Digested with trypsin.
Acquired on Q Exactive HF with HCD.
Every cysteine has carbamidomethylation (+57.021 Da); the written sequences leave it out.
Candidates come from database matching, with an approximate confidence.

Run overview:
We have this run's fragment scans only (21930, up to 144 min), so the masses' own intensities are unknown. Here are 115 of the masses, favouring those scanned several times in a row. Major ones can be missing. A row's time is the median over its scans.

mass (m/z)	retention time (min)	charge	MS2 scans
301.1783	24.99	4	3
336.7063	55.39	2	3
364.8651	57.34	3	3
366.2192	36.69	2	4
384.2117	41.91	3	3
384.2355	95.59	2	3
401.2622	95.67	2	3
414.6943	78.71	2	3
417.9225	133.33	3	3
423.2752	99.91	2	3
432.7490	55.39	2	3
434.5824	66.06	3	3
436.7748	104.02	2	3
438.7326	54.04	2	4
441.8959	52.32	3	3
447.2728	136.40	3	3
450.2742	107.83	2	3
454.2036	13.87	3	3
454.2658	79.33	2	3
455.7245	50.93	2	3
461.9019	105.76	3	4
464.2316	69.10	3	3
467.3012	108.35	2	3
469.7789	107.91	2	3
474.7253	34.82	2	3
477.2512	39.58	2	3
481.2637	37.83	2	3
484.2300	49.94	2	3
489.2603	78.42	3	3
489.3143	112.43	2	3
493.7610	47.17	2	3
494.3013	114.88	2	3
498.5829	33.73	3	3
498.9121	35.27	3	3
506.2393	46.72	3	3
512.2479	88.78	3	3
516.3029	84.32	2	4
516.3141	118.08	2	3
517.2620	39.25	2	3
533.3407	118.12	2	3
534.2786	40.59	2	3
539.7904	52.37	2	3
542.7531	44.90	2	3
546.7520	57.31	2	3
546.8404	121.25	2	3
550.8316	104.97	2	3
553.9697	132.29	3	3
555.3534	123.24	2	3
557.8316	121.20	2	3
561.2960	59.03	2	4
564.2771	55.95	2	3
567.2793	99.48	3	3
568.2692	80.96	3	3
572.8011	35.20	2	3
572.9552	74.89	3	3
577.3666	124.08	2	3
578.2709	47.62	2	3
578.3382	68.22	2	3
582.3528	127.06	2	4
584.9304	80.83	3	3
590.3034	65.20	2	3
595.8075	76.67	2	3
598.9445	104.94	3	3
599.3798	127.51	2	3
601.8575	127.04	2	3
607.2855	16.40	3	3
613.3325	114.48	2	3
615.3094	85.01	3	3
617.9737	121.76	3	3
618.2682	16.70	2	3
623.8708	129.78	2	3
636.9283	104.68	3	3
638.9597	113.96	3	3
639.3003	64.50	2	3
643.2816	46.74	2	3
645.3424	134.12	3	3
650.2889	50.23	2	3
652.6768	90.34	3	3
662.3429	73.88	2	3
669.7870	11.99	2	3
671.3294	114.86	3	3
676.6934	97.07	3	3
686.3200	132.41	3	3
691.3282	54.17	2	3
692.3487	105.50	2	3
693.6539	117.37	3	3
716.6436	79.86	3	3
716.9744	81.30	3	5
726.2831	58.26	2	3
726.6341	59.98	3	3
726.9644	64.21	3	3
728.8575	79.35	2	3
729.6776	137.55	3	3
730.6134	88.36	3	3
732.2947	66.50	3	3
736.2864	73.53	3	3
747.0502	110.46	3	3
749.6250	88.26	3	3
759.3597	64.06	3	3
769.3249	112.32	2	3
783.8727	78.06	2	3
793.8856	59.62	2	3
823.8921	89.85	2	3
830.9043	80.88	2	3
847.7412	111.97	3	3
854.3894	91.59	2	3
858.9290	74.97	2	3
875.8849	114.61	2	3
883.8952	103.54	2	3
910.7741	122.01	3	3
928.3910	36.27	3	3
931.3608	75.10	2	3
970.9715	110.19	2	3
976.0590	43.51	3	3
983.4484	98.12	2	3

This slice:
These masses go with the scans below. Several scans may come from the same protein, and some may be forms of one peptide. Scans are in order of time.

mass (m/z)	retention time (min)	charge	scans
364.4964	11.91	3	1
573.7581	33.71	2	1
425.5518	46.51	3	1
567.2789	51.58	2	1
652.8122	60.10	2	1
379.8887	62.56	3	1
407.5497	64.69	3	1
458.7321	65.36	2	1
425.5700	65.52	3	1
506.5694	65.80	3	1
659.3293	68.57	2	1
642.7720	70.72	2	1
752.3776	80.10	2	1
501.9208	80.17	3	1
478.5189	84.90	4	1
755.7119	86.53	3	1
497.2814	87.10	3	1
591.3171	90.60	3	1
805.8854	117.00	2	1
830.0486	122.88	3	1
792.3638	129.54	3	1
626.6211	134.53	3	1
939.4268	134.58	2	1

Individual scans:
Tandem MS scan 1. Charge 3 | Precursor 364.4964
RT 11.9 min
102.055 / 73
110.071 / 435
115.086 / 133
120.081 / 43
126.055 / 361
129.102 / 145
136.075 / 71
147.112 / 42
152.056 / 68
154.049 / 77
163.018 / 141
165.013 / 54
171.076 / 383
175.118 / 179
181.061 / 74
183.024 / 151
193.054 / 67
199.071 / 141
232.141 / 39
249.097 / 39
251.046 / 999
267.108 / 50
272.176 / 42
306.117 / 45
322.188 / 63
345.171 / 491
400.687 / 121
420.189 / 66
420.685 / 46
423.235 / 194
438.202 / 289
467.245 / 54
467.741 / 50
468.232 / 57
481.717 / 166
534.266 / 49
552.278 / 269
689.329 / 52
Peak identities:
a_1 102.055
immonium H 110.071
immonium F 120.081
y_1 175.118
b_2-H2O 199.071
internal EH-H2O 249.097
internal EH 267.108
y_2 322.188
y_5(2+) 345.171
y_6-H2O(2+) 400.687
y_3 423.235
y_7(2+) 438.202
y_8(2+) 481.717
y_4-H2O 534.266
y_4 552.278
y_5 689.329
Leading candidate: ESGEHETFR
Posterior probability: 99%
Other contenders: n/a

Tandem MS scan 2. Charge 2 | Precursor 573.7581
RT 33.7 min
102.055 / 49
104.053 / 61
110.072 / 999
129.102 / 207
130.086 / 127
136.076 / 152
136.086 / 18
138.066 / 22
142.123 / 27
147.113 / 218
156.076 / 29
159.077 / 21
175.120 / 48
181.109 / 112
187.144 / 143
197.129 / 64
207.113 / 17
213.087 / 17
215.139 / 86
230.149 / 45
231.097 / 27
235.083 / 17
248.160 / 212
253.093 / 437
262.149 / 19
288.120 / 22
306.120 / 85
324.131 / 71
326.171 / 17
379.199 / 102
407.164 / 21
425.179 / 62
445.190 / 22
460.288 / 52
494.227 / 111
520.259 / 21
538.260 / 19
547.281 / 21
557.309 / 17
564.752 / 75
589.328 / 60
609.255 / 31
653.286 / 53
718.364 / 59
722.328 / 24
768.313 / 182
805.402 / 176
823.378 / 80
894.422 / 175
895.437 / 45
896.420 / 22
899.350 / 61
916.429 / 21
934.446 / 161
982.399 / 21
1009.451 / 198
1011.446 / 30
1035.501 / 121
Peak identities:
immonium E 102.055
immonium M 104.053
immonium H 110.072
y_1-H2O 129.102
y_1-NH3 130.086
y_1 147.113
internal TL-CO 187.144
internal TL-H2O 197.129
internal TL 215.139
b_2-H2O 235.083
b_2 253.093
internal DAT 288.120
b_3-H2O 306.120
b_3 324.131
b_4-H2O 407.164
b_4 425.179
b_5 538.260
prec-H2O(2+) 564.752
y_5 609.255
y_7 823.378
y_8 894.422
b_9-H2O 982.399
y_9 1009.451
Leading candidate: HDATLEDM(ox)AK
Posterior probability: 80%
Other contenders: HDATLDEM(ox)AK 15%
The order of two neighbouring residues is in doubt.

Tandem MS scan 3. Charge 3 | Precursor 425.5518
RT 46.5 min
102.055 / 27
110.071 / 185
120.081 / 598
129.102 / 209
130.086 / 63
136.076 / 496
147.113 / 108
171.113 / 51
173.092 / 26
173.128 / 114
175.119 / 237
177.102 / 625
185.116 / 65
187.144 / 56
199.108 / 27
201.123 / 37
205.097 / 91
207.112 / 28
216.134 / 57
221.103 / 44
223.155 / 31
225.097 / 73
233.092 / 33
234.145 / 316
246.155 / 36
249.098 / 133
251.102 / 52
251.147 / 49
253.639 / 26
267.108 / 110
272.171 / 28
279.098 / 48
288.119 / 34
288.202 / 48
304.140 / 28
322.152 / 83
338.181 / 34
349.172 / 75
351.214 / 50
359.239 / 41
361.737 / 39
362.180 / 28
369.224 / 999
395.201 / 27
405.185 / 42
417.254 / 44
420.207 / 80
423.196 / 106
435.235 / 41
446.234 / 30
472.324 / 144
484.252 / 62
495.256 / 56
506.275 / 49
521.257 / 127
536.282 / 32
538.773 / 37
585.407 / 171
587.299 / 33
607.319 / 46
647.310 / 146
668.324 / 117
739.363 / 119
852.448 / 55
Peak identities:
immonium H 110.071
immonium F 120.081
y_1-H2O 129.102
y_1-NH3 130.086
y_1 147.113
a_2 171.113
b_2 199.108
y_2-H2O 216.134
y_2 234.145
internal TAD 288.119
internal PSH-H2O 304.140
internal PSH 322.152
internal SHI 338.181
y_3 349.172
a_4 395.201
b_4-H2O 405.185
y_4 420.207
b_4 423.196
internal PSHI 435.235
y_9(2+) 495.256
internal PSHIA 506.275
y_5 521.257
b_5 536.282
y_10(2+) 538.773
y_11(2+) 587.299
b_6 607.319
y_6 668.324
y_7 739.363
y_8 852.448
Leading candidate: TPSHIAFTADSK
Posterior probability: 99%
Other contenders: n/a

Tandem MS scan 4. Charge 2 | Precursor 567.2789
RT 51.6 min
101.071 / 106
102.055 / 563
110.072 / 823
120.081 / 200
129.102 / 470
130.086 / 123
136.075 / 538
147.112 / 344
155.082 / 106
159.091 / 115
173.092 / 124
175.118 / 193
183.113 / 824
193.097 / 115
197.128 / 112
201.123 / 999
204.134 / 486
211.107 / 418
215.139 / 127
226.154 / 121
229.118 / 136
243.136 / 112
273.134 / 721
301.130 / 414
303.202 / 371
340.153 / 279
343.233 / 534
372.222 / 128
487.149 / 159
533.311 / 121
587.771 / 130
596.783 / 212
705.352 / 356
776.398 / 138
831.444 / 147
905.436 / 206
Peak identities:
a_1 102.055
y_1-H2O 129.102
y_1-NH3 130.086
y_1 147.112
a_2 201.123
y_2 204.134
b_2-H2O 211.107
b_2 229.118
y_3 303.202
b_3-H2O 340.153
y_5 533.311
y_7 705.352
y_8 776.398
y_9 905.436
Leading candidate: EVEAGDVMVGK
Posterior probability: 99%
Other contenders: n/a

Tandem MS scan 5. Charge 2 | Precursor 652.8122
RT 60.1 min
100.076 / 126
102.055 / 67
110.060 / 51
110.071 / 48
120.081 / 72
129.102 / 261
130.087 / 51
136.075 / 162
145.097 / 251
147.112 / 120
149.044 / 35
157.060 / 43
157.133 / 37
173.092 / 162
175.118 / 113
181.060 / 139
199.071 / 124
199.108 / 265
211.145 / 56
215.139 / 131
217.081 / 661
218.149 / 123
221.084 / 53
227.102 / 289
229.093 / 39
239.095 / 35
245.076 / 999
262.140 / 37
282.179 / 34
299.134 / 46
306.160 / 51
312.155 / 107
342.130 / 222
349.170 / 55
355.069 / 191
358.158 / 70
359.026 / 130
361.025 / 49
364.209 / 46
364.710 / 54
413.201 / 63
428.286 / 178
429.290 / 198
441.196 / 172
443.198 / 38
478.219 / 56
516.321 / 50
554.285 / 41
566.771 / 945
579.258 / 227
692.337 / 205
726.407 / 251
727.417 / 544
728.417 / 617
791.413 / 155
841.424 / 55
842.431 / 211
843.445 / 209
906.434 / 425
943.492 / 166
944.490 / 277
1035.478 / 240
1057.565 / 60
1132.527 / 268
Peak identities:
immonium E 102.055
y_1-H2O 129.102
y_1-NH3 130.087
a_2 145.097
y_1 147.112
b_2 173.092
y_2 262.140
internal PED 342.130
y_3 349.170
internal PEDV 441.196
y_4 478.219
y_10(2+) 566.771
y_5 579.258
y_6 692.337
y_7 791.413
y_8 906.434
y_9 1035.478
y_10 1132.527
Leading candidate: ATPEDVITESDK
Posterior probability: 99%
Other contenders: n/a

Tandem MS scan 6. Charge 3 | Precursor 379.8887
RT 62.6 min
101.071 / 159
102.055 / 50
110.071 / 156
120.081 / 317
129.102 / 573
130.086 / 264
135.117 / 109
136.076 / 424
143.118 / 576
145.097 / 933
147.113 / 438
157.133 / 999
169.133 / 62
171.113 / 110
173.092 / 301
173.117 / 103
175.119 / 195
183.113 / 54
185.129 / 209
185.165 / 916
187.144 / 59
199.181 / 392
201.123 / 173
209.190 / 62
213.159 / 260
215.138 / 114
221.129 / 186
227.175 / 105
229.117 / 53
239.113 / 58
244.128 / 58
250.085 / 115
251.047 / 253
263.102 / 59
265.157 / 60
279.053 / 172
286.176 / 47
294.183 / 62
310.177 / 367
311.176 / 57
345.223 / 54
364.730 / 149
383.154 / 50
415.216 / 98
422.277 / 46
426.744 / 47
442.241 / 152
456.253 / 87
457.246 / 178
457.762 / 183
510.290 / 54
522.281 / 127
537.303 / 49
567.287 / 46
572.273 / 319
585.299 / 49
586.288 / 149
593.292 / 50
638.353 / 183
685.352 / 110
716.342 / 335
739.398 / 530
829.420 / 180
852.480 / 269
Peak identities:
immonium F 120.081
y_1-H2O 129.102
y_1-NH3 130.086
a_2 145.097
y_1 147.113
b_2 173.092
b_3 286.176
y_2 294.183
y_3 422.277
y_7(2+) 426.744
y_9-NH3(2+) 510.290
y_4 537.303
y_5 638.353
y_6 739.398
y_7 852.480
Leading candidate: TAILTTDKFK
Posterior probability: 99%
Other contenders: n/a

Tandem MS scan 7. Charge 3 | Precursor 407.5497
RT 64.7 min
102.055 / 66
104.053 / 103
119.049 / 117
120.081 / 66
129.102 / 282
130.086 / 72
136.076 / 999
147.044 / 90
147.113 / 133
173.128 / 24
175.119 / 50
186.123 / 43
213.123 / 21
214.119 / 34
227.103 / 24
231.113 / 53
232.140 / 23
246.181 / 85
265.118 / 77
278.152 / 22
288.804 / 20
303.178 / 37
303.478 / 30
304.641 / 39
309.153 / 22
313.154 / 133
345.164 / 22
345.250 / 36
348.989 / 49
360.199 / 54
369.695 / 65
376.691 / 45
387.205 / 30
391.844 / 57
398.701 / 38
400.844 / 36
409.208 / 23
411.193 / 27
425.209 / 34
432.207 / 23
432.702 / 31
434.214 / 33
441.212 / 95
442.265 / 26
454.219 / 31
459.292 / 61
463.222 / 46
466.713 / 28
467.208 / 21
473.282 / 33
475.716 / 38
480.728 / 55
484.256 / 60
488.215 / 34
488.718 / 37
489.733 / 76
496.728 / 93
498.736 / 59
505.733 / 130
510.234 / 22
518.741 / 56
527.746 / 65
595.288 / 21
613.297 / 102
Peak identities:
a_1 102.055
immonium M 104.053
immonium F 120.081
y_1-H2O 129.102
y_1-NH3 130.086
y_1 147.113
y_3(2+) 173.128
y_2 246.181
y_3 345.250
b_3-H2O 387.205
y_4-NH3 442.265
y_4 459.292
b_4-H2O 484.256
b_5-H2O 613.297
Leading candidate: EFKPEMNVVK
Posterior probability: 90%
Other contenders: n/a

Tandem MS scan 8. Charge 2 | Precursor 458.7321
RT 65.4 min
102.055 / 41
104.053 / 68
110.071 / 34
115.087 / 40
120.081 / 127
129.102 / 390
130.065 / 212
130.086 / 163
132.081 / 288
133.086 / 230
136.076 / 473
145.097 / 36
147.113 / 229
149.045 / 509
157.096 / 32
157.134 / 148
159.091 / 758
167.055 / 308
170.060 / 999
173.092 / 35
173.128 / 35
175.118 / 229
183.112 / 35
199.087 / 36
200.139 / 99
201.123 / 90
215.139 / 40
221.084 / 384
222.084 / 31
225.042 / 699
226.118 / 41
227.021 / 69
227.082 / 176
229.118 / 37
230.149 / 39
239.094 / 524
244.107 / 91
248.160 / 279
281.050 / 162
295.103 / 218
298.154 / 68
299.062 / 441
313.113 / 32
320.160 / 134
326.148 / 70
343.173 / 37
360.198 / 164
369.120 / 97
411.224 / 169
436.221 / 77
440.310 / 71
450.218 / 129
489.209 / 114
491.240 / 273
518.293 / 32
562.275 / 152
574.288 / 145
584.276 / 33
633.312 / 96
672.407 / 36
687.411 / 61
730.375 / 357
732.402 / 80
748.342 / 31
Peak identities:
y_1-H2O 129.102
y_1-NH3 130.086
immonium Y 136.076
y_1 147.113
immonium W 159.091
y_2-H2O 230.149
b_2 244.107
y_2 248.160
internal GVY 320.160
b_3 343.173
y_3 411.224
prec-NH3(2+) 450.218
y_4 574.288
y_6 730.375
Leading candidate: WGVYYTK
Posterior probability: 99%
Other contenders: n/a

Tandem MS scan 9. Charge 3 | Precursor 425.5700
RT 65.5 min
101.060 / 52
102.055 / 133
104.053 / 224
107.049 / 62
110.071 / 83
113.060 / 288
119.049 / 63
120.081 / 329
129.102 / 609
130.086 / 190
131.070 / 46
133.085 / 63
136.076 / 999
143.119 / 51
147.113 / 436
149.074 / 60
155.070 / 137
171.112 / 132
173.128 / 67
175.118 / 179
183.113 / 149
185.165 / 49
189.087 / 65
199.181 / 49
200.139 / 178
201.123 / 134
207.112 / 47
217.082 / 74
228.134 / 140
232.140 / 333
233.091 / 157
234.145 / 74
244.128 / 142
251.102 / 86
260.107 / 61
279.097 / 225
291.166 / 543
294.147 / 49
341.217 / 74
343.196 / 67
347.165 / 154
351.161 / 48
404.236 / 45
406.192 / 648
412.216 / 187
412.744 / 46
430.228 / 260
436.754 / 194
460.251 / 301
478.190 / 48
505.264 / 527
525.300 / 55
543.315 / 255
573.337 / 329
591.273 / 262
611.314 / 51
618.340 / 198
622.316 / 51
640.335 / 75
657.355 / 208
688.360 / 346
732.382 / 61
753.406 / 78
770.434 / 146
Peak identities:
y_1-H2O 129.102
y_1-NH3 130.086
y_1 147.113
y_2 234.145
b_2 244.128
y_3 291.166
internal LNL 341.217
b_3 343.196
y_4 406.192
b_4-H2O 412.216
b_4 430.228
y_5 505.264
b_5-H2O 525.300
b_5 543.315
y_6 618.340
b_6-NH3 640.335
b_6 657.355
y_7 732.382
b_7-NH3 753.406
b_7 770.434
Leading candidate: KDVSLNLVDGSK
Posterior probability: 99%
Other contenders: n/a

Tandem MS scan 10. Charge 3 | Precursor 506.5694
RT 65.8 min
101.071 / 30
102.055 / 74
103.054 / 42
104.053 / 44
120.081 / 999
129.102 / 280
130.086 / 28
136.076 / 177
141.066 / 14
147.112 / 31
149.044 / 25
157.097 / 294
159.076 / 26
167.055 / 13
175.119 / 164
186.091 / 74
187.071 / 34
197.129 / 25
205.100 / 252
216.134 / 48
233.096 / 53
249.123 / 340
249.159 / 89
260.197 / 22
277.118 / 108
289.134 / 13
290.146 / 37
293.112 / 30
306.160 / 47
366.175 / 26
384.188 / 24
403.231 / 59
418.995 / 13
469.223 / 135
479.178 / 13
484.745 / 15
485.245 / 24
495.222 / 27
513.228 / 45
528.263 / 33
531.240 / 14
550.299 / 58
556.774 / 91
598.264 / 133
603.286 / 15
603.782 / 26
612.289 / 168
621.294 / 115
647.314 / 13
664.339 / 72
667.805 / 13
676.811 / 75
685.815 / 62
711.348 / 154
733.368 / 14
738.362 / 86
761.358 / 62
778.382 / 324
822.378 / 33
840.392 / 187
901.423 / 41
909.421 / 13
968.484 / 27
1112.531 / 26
Peak identities:
immonium E 102.055
immonium M 104.053
immonium F 120.081
immonium Y 136.076
internal EG-CO 159.076
y_1 175.119
internal EG 187.071
internal SK 216.134
a_2 249.123
b_2 277.118
y_2-NH3 289.134
internal EY 293.112
y_2 306.160
y_3 469.223
y_7(2+) 484.745
y_8(2+) 528.263
y_9(2+) 556.774
y_4 598.264
y_10-H2O(2+) 612.289
y_10(2+) 621.294
y_11-H2O(2+) 676.811
y_11(2+) 685.815
y_5 711.348
y_6-H2O 822.378
y_6 840.392
y_7 968.484
y_9 1112.531
Leading candidate: FEEGSKELEYMR
Posterior probability: 99%
Other contenders: n/a
Looks chimeric with: TMNNFLDR, 2+, precursor 505.74. Ions: b_2 233.096, y_2 290.146, y_3 403.231, y_4 550.299, y_5 664.339, y_6 778.382, y_7 909.421

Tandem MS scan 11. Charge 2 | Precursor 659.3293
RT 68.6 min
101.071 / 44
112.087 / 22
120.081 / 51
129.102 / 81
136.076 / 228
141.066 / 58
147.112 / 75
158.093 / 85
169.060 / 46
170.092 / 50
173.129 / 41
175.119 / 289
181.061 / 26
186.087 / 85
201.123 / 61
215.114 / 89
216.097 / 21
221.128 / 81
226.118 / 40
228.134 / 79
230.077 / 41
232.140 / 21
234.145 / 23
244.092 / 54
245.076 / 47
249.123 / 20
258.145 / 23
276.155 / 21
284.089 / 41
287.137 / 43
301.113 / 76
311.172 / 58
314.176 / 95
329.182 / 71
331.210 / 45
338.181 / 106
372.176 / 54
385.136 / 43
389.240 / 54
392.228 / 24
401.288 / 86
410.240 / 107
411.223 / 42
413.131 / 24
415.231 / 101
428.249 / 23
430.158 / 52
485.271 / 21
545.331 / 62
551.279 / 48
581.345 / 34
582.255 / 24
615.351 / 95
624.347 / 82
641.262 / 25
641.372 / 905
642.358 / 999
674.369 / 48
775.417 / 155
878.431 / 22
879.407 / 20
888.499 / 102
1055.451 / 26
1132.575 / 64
Peak identities:
y_1-H2O 129.102
y_1 147.112
a_2 158.093
b_2-NH3 169.060
b_2 186.087
y_2-H2O 258.145
y_2 276.155
b_3-NH3 284.089
b_3 301.113
y_3 389.240
b_4-NH3 413.131
b_4 430.158
y_5 545.331
y_6 674.369
y_7 775.417
y_8 888.499
y_10 1132.575
Leading candidate: ANDELTEGVLEK
Posterior probability: 99%
Other contenders: n/a

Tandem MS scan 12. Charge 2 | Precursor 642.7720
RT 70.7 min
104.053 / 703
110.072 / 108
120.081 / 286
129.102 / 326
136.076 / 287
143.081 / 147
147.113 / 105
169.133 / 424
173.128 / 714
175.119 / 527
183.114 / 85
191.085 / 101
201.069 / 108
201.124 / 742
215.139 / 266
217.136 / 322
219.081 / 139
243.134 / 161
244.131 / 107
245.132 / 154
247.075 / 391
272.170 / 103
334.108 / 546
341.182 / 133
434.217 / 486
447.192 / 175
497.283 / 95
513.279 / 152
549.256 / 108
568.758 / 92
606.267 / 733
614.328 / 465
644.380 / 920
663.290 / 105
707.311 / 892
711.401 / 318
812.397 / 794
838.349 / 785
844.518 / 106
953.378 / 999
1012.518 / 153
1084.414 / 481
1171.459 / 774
Peak identities:
immonium M 104.053
a_2 173.128
y_1 175.119
b_2-H2O 183.114
internal SM-CO 191.085
internal SM-H2O 201.069
b_2 201.124
internal SM 219.081
internal MD 247.075
internal SMD 334.108
y_3 434.217
b_4 447.192
y_5 606.267
y_6 707.311
y_7 838.349
y_8 953.378
y_9 1084.414
y_10 1171.459
Leading candidate: ISMDMTGDMQR
Posterior probability: 99%
Other contenders: n/a

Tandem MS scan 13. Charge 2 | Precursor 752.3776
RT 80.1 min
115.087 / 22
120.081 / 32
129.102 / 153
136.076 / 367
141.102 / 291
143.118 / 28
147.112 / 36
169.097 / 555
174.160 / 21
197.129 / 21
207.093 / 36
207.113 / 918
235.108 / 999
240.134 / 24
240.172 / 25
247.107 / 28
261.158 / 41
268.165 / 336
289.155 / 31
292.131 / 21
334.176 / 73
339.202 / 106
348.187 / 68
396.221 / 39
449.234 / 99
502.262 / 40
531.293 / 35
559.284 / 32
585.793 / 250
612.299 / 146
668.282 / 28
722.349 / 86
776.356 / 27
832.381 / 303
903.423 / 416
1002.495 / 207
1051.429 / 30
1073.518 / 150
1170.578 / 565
Peak identities:
y_1-H2O 129.102
immonium Y 136.076
internal PA-CO 141.102
y_1 147.112
internal PA 169.097
internal VP 197.129
a_2 207.113
b_2 235.108
y_2 261.158
internal VPA 268.165
internal AGY 292.131
b_3 334.176
internal PAVA 339.202
y_3 348.187
internal PAVAG 396.221
y_4 449.234
b_5 502.262
internal PAVAGY 559.284
y_11(2+) 585.793
y_5 612.299
y_7 832.381
y_8 903.423
y_9 1002.495
y_10 1073.518
y_11 1170.578
Leading candidate: AYVPAVAGYYTSNK
Posterior probability: 99%
Other contenders: n/a

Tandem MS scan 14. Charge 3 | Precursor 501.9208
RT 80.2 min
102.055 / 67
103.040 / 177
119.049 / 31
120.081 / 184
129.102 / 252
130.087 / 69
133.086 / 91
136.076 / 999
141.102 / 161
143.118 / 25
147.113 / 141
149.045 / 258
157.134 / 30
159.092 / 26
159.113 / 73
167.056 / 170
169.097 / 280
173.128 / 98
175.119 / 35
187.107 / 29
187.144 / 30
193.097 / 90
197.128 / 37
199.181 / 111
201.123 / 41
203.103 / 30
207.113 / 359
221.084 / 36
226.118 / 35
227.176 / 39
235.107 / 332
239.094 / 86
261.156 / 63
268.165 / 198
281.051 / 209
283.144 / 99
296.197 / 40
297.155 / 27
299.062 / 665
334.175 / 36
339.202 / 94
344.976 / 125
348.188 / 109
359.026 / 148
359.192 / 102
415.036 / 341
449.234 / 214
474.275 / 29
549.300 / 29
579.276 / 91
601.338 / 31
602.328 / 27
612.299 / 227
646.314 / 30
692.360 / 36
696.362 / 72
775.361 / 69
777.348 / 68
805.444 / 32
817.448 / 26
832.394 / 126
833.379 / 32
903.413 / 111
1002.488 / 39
The same neutral mass as scan 13, in a different charge state and at about the same time. The peaks in common include that scan's b_3, y_1, y_2, y_3, y_4, y_5, y_8 and y_9.
Peak identities:
y_1-H2O 129.102
y_1-NH3 130.087
immonium Y 136.076
y_1 147.113
a_2 207.113
b_2 235.107
y_2 261.156
internal VPA 268.165
b_3 334.175
internal PAVA 339.202
y_3 348.188
y_4 449.234
b_6 601.338
y_5 612.299
y_6 775.361
y_8 903.413
y_9 1002.488
Leading candidate: AYVPAVAGYYTSNK
Posterior probability: 99%
Other contenders: n/a

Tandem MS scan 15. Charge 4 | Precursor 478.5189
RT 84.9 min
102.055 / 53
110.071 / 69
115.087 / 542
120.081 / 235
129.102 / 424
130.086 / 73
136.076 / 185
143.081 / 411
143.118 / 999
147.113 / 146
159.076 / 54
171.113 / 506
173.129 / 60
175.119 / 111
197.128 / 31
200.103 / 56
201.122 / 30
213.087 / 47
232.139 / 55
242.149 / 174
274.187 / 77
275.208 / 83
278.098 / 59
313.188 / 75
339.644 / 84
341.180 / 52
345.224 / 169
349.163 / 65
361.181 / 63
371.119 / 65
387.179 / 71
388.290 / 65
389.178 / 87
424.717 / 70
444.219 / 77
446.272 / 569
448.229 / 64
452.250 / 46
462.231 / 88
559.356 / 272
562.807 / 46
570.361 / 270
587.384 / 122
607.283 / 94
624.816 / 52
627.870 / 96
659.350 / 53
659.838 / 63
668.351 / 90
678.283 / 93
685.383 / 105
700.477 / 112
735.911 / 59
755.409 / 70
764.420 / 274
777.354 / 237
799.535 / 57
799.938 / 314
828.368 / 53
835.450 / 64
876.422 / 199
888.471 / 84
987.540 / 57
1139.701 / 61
Peak identities:
internal AA-CO 115.087
y_1-H2O 129.102
y_1-NH3 130.086
internal AA 143.081
a_2 143.118
y_1 147.113
internal GT 159.076
b_2 171.113
internal AQ 200.103
internal DP 213.087
b_3 242.149
y_2 275.208
b_4 313.188
internal PDK 341.180
y_3 388.290
y_10(2+) 570.361
y_5 587.384
y_11(2+) 627.870
y_12(2+) 685.383
y_6 700.477
y_13(2+) 735.911
y_14-H2O(2+) 755.409
y_14(2+) 764.420
y_7 799.535
y_15(2+) 799.938
y_16(2+) 835.450
y_10 1139.701
Leading candidate: AVAAAGTDDPDKVIAQLKK
Posterior probability: 99%
Other contenders: n/a

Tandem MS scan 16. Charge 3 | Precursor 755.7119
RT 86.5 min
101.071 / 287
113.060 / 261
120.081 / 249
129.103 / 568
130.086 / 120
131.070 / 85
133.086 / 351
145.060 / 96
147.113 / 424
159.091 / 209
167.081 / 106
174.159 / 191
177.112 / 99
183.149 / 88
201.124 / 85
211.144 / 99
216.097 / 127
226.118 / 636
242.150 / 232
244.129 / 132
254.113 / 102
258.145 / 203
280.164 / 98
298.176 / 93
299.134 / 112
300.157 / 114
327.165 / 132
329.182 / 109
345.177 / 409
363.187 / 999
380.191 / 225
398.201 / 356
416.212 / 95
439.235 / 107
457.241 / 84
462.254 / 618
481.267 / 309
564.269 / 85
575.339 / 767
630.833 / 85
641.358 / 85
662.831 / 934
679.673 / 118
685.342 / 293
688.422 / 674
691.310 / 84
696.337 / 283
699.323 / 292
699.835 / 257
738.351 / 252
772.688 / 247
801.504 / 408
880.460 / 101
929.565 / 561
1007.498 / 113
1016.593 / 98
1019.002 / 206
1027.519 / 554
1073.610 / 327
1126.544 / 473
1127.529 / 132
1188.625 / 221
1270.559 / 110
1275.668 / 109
Peak identities:
immonium Q 101.071
y_1-H2O 129.103
y_1-NH3 130.086
b_2 145.060
y_1 147.113
internal VT 201.124
internal SQ 216.097
b_3-H2O 226.118
internal GAL 242.150
b_3 244.129
y_2-H2O 258.145
b_4-H2O 327.165
internal VTAG 329.182
b_4 345.177
y_3 363.187
b_5-H2O 398.201
b_5 416.212
y_4 462.254
y_5 575.339
y_6 688.422
y_7 801.504
y_9 929.565
y_10 1016.593
y_11 1073.610
y_12 1188.625
y_13 1275.668
Leading candidate: GSVTAGNSSQTSDGSGALILVSEK
Posterior probability: 99%
Other contenders: n/a

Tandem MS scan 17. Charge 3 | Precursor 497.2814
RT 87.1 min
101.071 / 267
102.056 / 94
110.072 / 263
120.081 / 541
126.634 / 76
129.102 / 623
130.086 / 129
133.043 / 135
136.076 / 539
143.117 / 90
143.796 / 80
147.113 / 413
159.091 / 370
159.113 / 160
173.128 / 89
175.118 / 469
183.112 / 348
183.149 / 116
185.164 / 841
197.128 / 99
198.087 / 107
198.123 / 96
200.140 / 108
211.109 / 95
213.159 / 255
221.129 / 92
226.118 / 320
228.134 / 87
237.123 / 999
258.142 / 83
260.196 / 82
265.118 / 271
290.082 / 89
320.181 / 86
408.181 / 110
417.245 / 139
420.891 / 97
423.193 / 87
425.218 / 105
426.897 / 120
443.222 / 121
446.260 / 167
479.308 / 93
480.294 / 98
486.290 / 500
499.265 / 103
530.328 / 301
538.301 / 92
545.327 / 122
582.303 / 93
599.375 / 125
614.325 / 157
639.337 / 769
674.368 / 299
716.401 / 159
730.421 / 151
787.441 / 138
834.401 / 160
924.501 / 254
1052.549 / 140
Peak identities:
immonium Q 101.071
immonium E 102.056
immonium H 110.072
immonium W 159.091
y_1 175.118
a_2 185.164
b_2 213.159
y_3 417.245
y_4 530.328
y_9-NH3(2+) 582.303
y_10(2+) 639.337
y_5 716.401
y_6 787.441
y_7 924.501
y_8 1052.549
Leading candidate: IVPQQHAWILER
Posterior probability: 99%
Other contenders: n/a

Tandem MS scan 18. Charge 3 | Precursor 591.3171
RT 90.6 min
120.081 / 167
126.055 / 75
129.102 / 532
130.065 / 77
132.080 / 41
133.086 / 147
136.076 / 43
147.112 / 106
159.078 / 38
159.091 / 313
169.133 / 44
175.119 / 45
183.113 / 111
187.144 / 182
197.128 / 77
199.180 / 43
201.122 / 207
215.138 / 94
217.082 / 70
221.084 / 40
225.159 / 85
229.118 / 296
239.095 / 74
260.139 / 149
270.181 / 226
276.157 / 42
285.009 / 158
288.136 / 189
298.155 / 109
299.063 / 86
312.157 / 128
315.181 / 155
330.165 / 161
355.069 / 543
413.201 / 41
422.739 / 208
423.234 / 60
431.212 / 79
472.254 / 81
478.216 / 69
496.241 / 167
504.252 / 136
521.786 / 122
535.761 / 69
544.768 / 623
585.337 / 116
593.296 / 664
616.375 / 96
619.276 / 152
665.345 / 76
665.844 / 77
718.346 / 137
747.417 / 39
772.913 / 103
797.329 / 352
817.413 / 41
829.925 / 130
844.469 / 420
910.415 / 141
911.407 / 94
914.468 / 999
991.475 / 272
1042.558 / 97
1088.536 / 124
Peak identities:
immonium W 159.091
y_1 175.119
a_2 201.122
b_2 229.118
b_3-H2O 312.157
b_3 330.165
internal DTIT 431.212
y_4 504.252
y_9(2+) 521.786
y_5 619.276
y_11(2+) 665.345
y_11(2+) 13C 665.844
y_6 718.346
y_7 817.413
y_14(2+) 829.925
y_8 914.468
y_9 1042.558
Leading candidate: IDTITWKPVVDNNTR
Posterior probability: 99%
Other contenders: n/a

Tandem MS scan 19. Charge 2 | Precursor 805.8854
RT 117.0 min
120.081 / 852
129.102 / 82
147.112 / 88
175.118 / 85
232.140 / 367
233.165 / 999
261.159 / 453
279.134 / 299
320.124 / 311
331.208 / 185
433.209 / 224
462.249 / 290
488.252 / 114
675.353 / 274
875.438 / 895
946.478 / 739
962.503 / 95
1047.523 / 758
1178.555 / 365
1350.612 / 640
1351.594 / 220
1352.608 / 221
Peak identities:
immonium F 120.081
y_1 175.118
y_2 232.140
a_2 233.165
b_2 261.159
internal FGD 320.124
y_3 331.208
b_4 433.209
y_4 462.249
y_6 675.353
y_8 875.438
y_9 946.478
y_10 1047.523
y_11 1178.555
y_13 1350.612
Leading candidate: LFGDMTAAENVMVGR
Posterior probability: 99%
Other contenders: n/a

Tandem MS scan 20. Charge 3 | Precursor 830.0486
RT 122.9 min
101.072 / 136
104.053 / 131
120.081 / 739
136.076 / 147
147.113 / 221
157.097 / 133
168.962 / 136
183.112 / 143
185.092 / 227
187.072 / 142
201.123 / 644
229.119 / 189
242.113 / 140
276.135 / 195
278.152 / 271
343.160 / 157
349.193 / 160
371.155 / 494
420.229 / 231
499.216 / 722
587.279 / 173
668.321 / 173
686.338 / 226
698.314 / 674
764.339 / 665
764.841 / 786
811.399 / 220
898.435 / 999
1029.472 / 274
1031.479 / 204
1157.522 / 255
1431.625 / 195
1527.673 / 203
Peak identities:
immonium Q 101.072
immonium M 104.053
immonium F 120.081
immonium Y 136.076
y_1 147.113
internal PS-CO 157.097
internal PS 185.092
internal EG 187.072
a_2 201.123
b_2 229.119
internal PSG 242.113
internal FQ 276.135
y_2 278.152
b_4 343.160
y_3 349.193
internal PSGE 371.155
y_4 420.229
internal PSGEQ 499.216
b_7-H2O 668.321
b_7 686.338
y_6 698.314
y_14(2+) 764.339
y_14(2+) 13C 764.841
y_7 811.399
y_8 898.435
y_9 1029.472
y_10 1157.522
y_14 1527.673
Leading candidate: VEGGETLFQPSGEQMSIYDAAMK
Posterior probability: 99%
Other contenders: n/a

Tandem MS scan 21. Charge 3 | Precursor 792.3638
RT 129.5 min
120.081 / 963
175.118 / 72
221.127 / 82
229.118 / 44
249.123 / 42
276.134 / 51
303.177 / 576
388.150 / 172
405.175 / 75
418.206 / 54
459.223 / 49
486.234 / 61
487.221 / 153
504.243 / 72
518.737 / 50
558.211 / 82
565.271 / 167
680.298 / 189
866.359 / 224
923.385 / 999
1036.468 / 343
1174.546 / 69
Peak identities:
immonium F 120.081
y_1 175.118
internal TF-CO 221.127
internal EV 229.118
internal TF 249.123
b_2 276.134
y_2 303.177
b_3-NH3 388.150
b_3 405.175
y_3 418.206
b_4-H2O 486.234
b_4-NH3 487.221
b_4 504.243
y_9(2+) 518.737
y_4 565.271
y_5 680.298
y_7 866.359
y_8 923.385
y_9 1036.468
Leading candidate: QFEVLSTNGDTFLGGEDFDQR
Posterior probability: 99%
Other contenders: n/a

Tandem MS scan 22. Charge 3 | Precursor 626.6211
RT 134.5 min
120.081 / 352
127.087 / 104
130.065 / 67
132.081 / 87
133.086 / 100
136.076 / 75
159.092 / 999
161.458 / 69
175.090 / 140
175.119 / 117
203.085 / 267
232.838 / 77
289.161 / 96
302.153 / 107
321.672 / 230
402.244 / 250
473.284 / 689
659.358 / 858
Peak identities:
immonium W 159.092
a_2 175.090
y_1 175.119
b_2 203.085
y_2 289.161
b_3 302.153
y_5-NH3(2+) 321.672
y_3 402.244
y_4 473.284
y_5 659.358
Leading candidate: AMVADWSDDDIWALNR
Posterior probability: 90%
Other contenders: n/a

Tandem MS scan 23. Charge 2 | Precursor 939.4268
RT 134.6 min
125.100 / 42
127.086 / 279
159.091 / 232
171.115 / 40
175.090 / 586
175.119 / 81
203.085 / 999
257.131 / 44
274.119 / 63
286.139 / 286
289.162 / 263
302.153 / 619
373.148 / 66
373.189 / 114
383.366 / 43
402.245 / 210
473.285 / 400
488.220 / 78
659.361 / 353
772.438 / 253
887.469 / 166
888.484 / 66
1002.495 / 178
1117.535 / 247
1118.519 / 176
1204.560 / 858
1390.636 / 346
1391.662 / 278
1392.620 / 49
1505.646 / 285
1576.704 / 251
The same neutral mass as scan 22, at another charge and at about the same time. Recurring here: scan 22's b_2, b_3, y_1, y_2, y_3, y_4 and y_5.
Peak identities:
immonium W 159.091
a_2 175.090
y_1 175.119
b_2 203.085
internal WS 274.119
internal VAD 286.139
y_2 289.162
b_3 302.153
internal ADW 373.148
b_4 373.189
y_3 402.245
y_4 473.285
b_5 488.220
y_5 659.361
y_6 772.438
y_7 887.469
y_8 1002.495
y_9 1117.535
y_10 1204.560
y_11 1390.636
y_12 1505.646
y_13 1576.704
Leading candidate: AMVADWSDDDIWALNR
Posterior probability: 99%
Other contenders: n/a

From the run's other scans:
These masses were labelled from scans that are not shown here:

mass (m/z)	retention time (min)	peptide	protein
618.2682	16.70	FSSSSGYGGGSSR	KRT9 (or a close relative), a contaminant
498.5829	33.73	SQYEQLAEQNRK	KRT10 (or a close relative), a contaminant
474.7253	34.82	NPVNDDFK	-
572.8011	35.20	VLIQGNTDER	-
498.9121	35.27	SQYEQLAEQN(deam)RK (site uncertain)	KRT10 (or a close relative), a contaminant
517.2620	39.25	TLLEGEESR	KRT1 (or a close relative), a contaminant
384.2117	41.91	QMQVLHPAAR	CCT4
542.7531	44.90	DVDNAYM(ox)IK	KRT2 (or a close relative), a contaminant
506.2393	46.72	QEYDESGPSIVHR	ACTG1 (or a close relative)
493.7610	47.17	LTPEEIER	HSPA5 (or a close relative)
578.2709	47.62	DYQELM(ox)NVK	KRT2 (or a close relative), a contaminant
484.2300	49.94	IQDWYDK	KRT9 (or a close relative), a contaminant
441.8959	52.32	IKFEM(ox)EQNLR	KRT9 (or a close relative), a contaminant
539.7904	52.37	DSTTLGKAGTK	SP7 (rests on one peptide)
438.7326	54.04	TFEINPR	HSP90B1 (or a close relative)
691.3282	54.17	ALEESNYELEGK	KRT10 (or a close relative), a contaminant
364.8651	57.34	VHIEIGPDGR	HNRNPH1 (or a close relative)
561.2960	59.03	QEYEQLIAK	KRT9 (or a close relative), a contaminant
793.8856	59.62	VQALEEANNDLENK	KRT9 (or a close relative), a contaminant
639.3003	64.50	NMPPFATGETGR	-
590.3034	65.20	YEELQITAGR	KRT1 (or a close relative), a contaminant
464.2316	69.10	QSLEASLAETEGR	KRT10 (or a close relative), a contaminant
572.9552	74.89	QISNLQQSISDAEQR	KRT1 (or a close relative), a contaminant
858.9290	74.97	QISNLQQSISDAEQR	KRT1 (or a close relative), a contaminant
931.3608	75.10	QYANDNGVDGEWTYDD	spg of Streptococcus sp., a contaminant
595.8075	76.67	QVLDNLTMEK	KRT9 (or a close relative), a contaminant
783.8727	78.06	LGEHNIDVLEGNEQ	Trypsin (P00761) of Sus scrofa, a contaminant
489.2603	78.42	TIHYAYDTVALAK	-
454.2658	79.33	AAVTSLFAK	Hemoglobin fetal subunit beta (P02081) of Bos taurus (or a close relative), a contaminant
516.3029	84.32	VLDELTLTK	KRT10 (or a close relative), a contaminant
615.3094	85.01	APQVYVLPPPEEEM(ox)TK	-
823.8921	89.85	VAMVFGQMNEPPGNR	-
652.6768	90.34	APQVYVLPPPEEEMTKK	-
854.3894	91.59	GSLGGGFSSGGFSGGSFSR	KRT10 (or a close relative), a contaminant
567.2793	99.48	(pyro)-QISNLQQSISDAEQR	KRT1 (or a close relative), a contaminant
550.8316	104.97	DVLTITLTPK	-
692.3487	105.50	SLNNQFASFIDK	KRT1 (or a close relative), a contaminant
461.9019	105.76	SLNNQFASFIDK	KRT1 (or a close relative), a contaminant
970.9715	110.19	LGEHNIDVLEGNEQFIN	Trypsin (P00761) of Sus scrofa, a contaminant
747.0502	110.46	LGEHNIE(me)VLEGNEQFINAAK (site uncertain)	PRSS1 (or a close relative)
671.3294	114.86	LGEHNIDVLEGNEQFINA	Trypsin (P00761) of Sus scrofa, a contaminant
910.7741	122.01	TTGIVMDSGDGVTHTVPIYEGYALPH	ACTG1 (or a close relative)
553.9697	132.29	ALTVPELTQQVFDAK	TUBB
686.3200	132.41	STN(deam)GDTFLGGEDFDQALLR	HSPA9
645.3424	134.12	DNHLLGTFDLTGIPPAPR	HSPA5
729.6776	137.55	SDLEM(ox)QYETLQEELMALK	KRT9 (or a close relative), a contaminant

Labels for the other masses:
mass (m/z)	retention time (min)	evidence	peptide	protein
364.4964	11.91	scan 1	ESGEHETFR	-
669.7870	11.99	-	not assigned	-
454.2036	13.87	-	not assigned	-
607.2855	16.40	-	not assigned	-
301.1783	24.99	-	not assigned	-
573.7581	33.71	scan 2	HDATLEDM(ox)AK (uncertain)	-
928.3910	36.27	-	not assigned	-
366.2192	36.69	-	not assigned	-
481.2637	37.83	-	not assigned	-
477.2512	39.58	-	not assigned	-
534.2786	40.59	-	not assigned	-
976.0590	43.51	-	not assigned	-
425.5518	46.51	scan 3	TPSHIAFTADSK	-
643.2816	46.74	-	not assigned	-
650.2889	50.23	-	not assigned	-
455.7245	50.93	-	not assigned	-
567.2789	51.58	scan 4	EVEAGDVMVGK	-
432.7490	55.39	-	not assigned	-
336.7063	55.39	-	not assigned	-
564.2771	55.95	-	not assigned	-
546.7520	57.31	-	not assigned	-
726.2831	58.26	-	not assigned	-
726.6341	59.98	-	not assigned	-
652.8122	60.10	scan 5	ATPEDVITESDK	-
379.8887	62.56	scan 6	TAILTTDKFK	-
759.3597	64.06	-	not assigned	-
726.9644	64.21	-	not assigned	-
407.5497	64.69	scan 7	EFKPEMNVVK	-
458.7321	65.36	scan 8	WGVYYTK	-
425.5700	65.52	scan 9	KDVSLNLVDGSK	-
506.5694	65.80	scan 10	FEEGSKELEYMR	-
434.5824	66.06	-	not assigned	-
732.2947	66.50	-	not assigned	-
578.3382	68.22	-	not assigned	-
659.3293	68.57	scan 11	ANDELTEGVLEK	-
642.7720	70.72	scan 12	ISMDMTGDMQR	-
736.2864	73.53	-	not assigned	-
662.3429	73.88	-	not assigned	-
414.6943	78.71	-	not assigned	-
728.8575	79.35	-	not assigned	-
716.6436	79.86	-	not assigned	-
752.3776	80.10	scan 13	AYVPAVAGYYTSNK	-
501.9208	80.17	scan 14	AYVPAVAGYYTSNK	-
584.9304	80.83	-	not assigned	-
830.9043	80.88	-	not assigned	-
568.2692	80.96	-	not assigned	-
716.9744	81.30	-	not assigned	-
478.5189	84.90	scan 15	AVAAAGTDDPDKVIAQLKK	-
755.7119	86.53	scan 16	GSVTAGNSSQTSDGSGALILVSEK	-
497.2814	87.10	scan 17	IVPQQHAWILER	-
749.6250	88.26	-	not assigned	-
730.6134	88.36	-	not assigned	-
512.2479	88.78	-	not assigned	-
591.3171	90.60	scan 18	IDTITWKPVVDNNTR	-
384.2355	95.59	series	probably a PEG-type polymer or detergent, one of a series with steps of C2H4O	-
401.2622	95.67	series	probably a PEG-type polymer or detergent, one of a series with steps of C2H4O	-
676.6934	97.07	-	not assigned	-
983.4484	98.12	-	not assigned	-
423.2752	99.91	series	probably a PEG-type polymer or detergent, one of a series with steps of C2H4O	-
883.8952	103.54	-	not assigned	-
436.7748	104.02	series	probably a PEG-type polymer or detergent, one of a series with steps of C2H4O	-
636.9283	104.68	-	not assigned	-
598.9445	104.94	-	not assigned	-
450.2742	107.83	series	probably a PEG-type polymer or detergent, one of a series with steps of C2H4O	-
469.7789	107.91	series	probably a PEG-type polymer or detergent, one of a series with steps of C2H4O	-
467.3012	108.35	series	probably a PEG-type polymer or detergent, one of a series with steps of C2H4O	-
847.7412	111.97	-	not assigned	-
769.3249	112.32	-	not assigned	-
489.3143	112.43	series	probably a PEG-type polymer or detergent, one of a series with steps of C2H4O	-
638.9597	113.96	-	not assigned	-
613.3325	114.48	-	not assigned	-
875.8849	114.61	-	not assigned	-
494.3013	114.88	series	probably a PEG-type polymer or detergent, one of a series with steps of C2H4O	-
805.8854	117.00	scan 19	LFGDMTAAENVMVGR	-
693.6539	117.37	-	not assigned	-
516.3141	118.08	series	probably a PEG-type polymer or detergent, one of a series with steps of C2H4O	-
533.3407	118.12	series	probably a PEG-type polymer or detergent, one of a series with steps of C2H4O	-
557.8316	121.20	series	probably a PEG-type polymer or detergent, one of a series with steps of C2H4O	-
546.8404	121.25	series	probably a PEG-type polymer or detergent, one of a series with steps of C2H4O	-
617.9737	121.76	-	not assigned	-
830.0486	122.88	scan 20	VEGGETLFQPSGEQMSIYDAAMK	-
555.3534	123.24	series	probably a PEG-type polymer or detergent, one of a series with steps of C2H4O	-
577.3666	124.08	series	probably a PEG-type polymer or detergent, one of a series with steps of C2H4O	-
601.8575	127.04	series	probably a PEG-type polymer or detergent, one of a series with steps of C2H4O	-
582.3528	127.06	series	probably a PEG-type polymer or detergent, one of a series with steps of C2H4O	-
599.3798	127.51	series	probably a PEG-type polymer or detergent, one of a series with steps of C2H4O	-
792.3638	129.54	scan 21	QFEVLSTNGDTFLGGEDFDQR	-
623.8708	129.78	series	probably a PEG-type polymer or detergent, one of a series with steps of C2H4O	-
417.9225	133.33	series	probably a PEG-type polymer or detergent, one of a series with steps of C2H4O	-
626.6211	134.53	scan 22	AMVADWSDDDIWALNR	-
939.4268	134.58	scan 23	AMVADWSDDDIWALNR	-
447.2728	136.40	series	probably a PEG-type polymer or detergent, one of a series with steps of C2H4O	-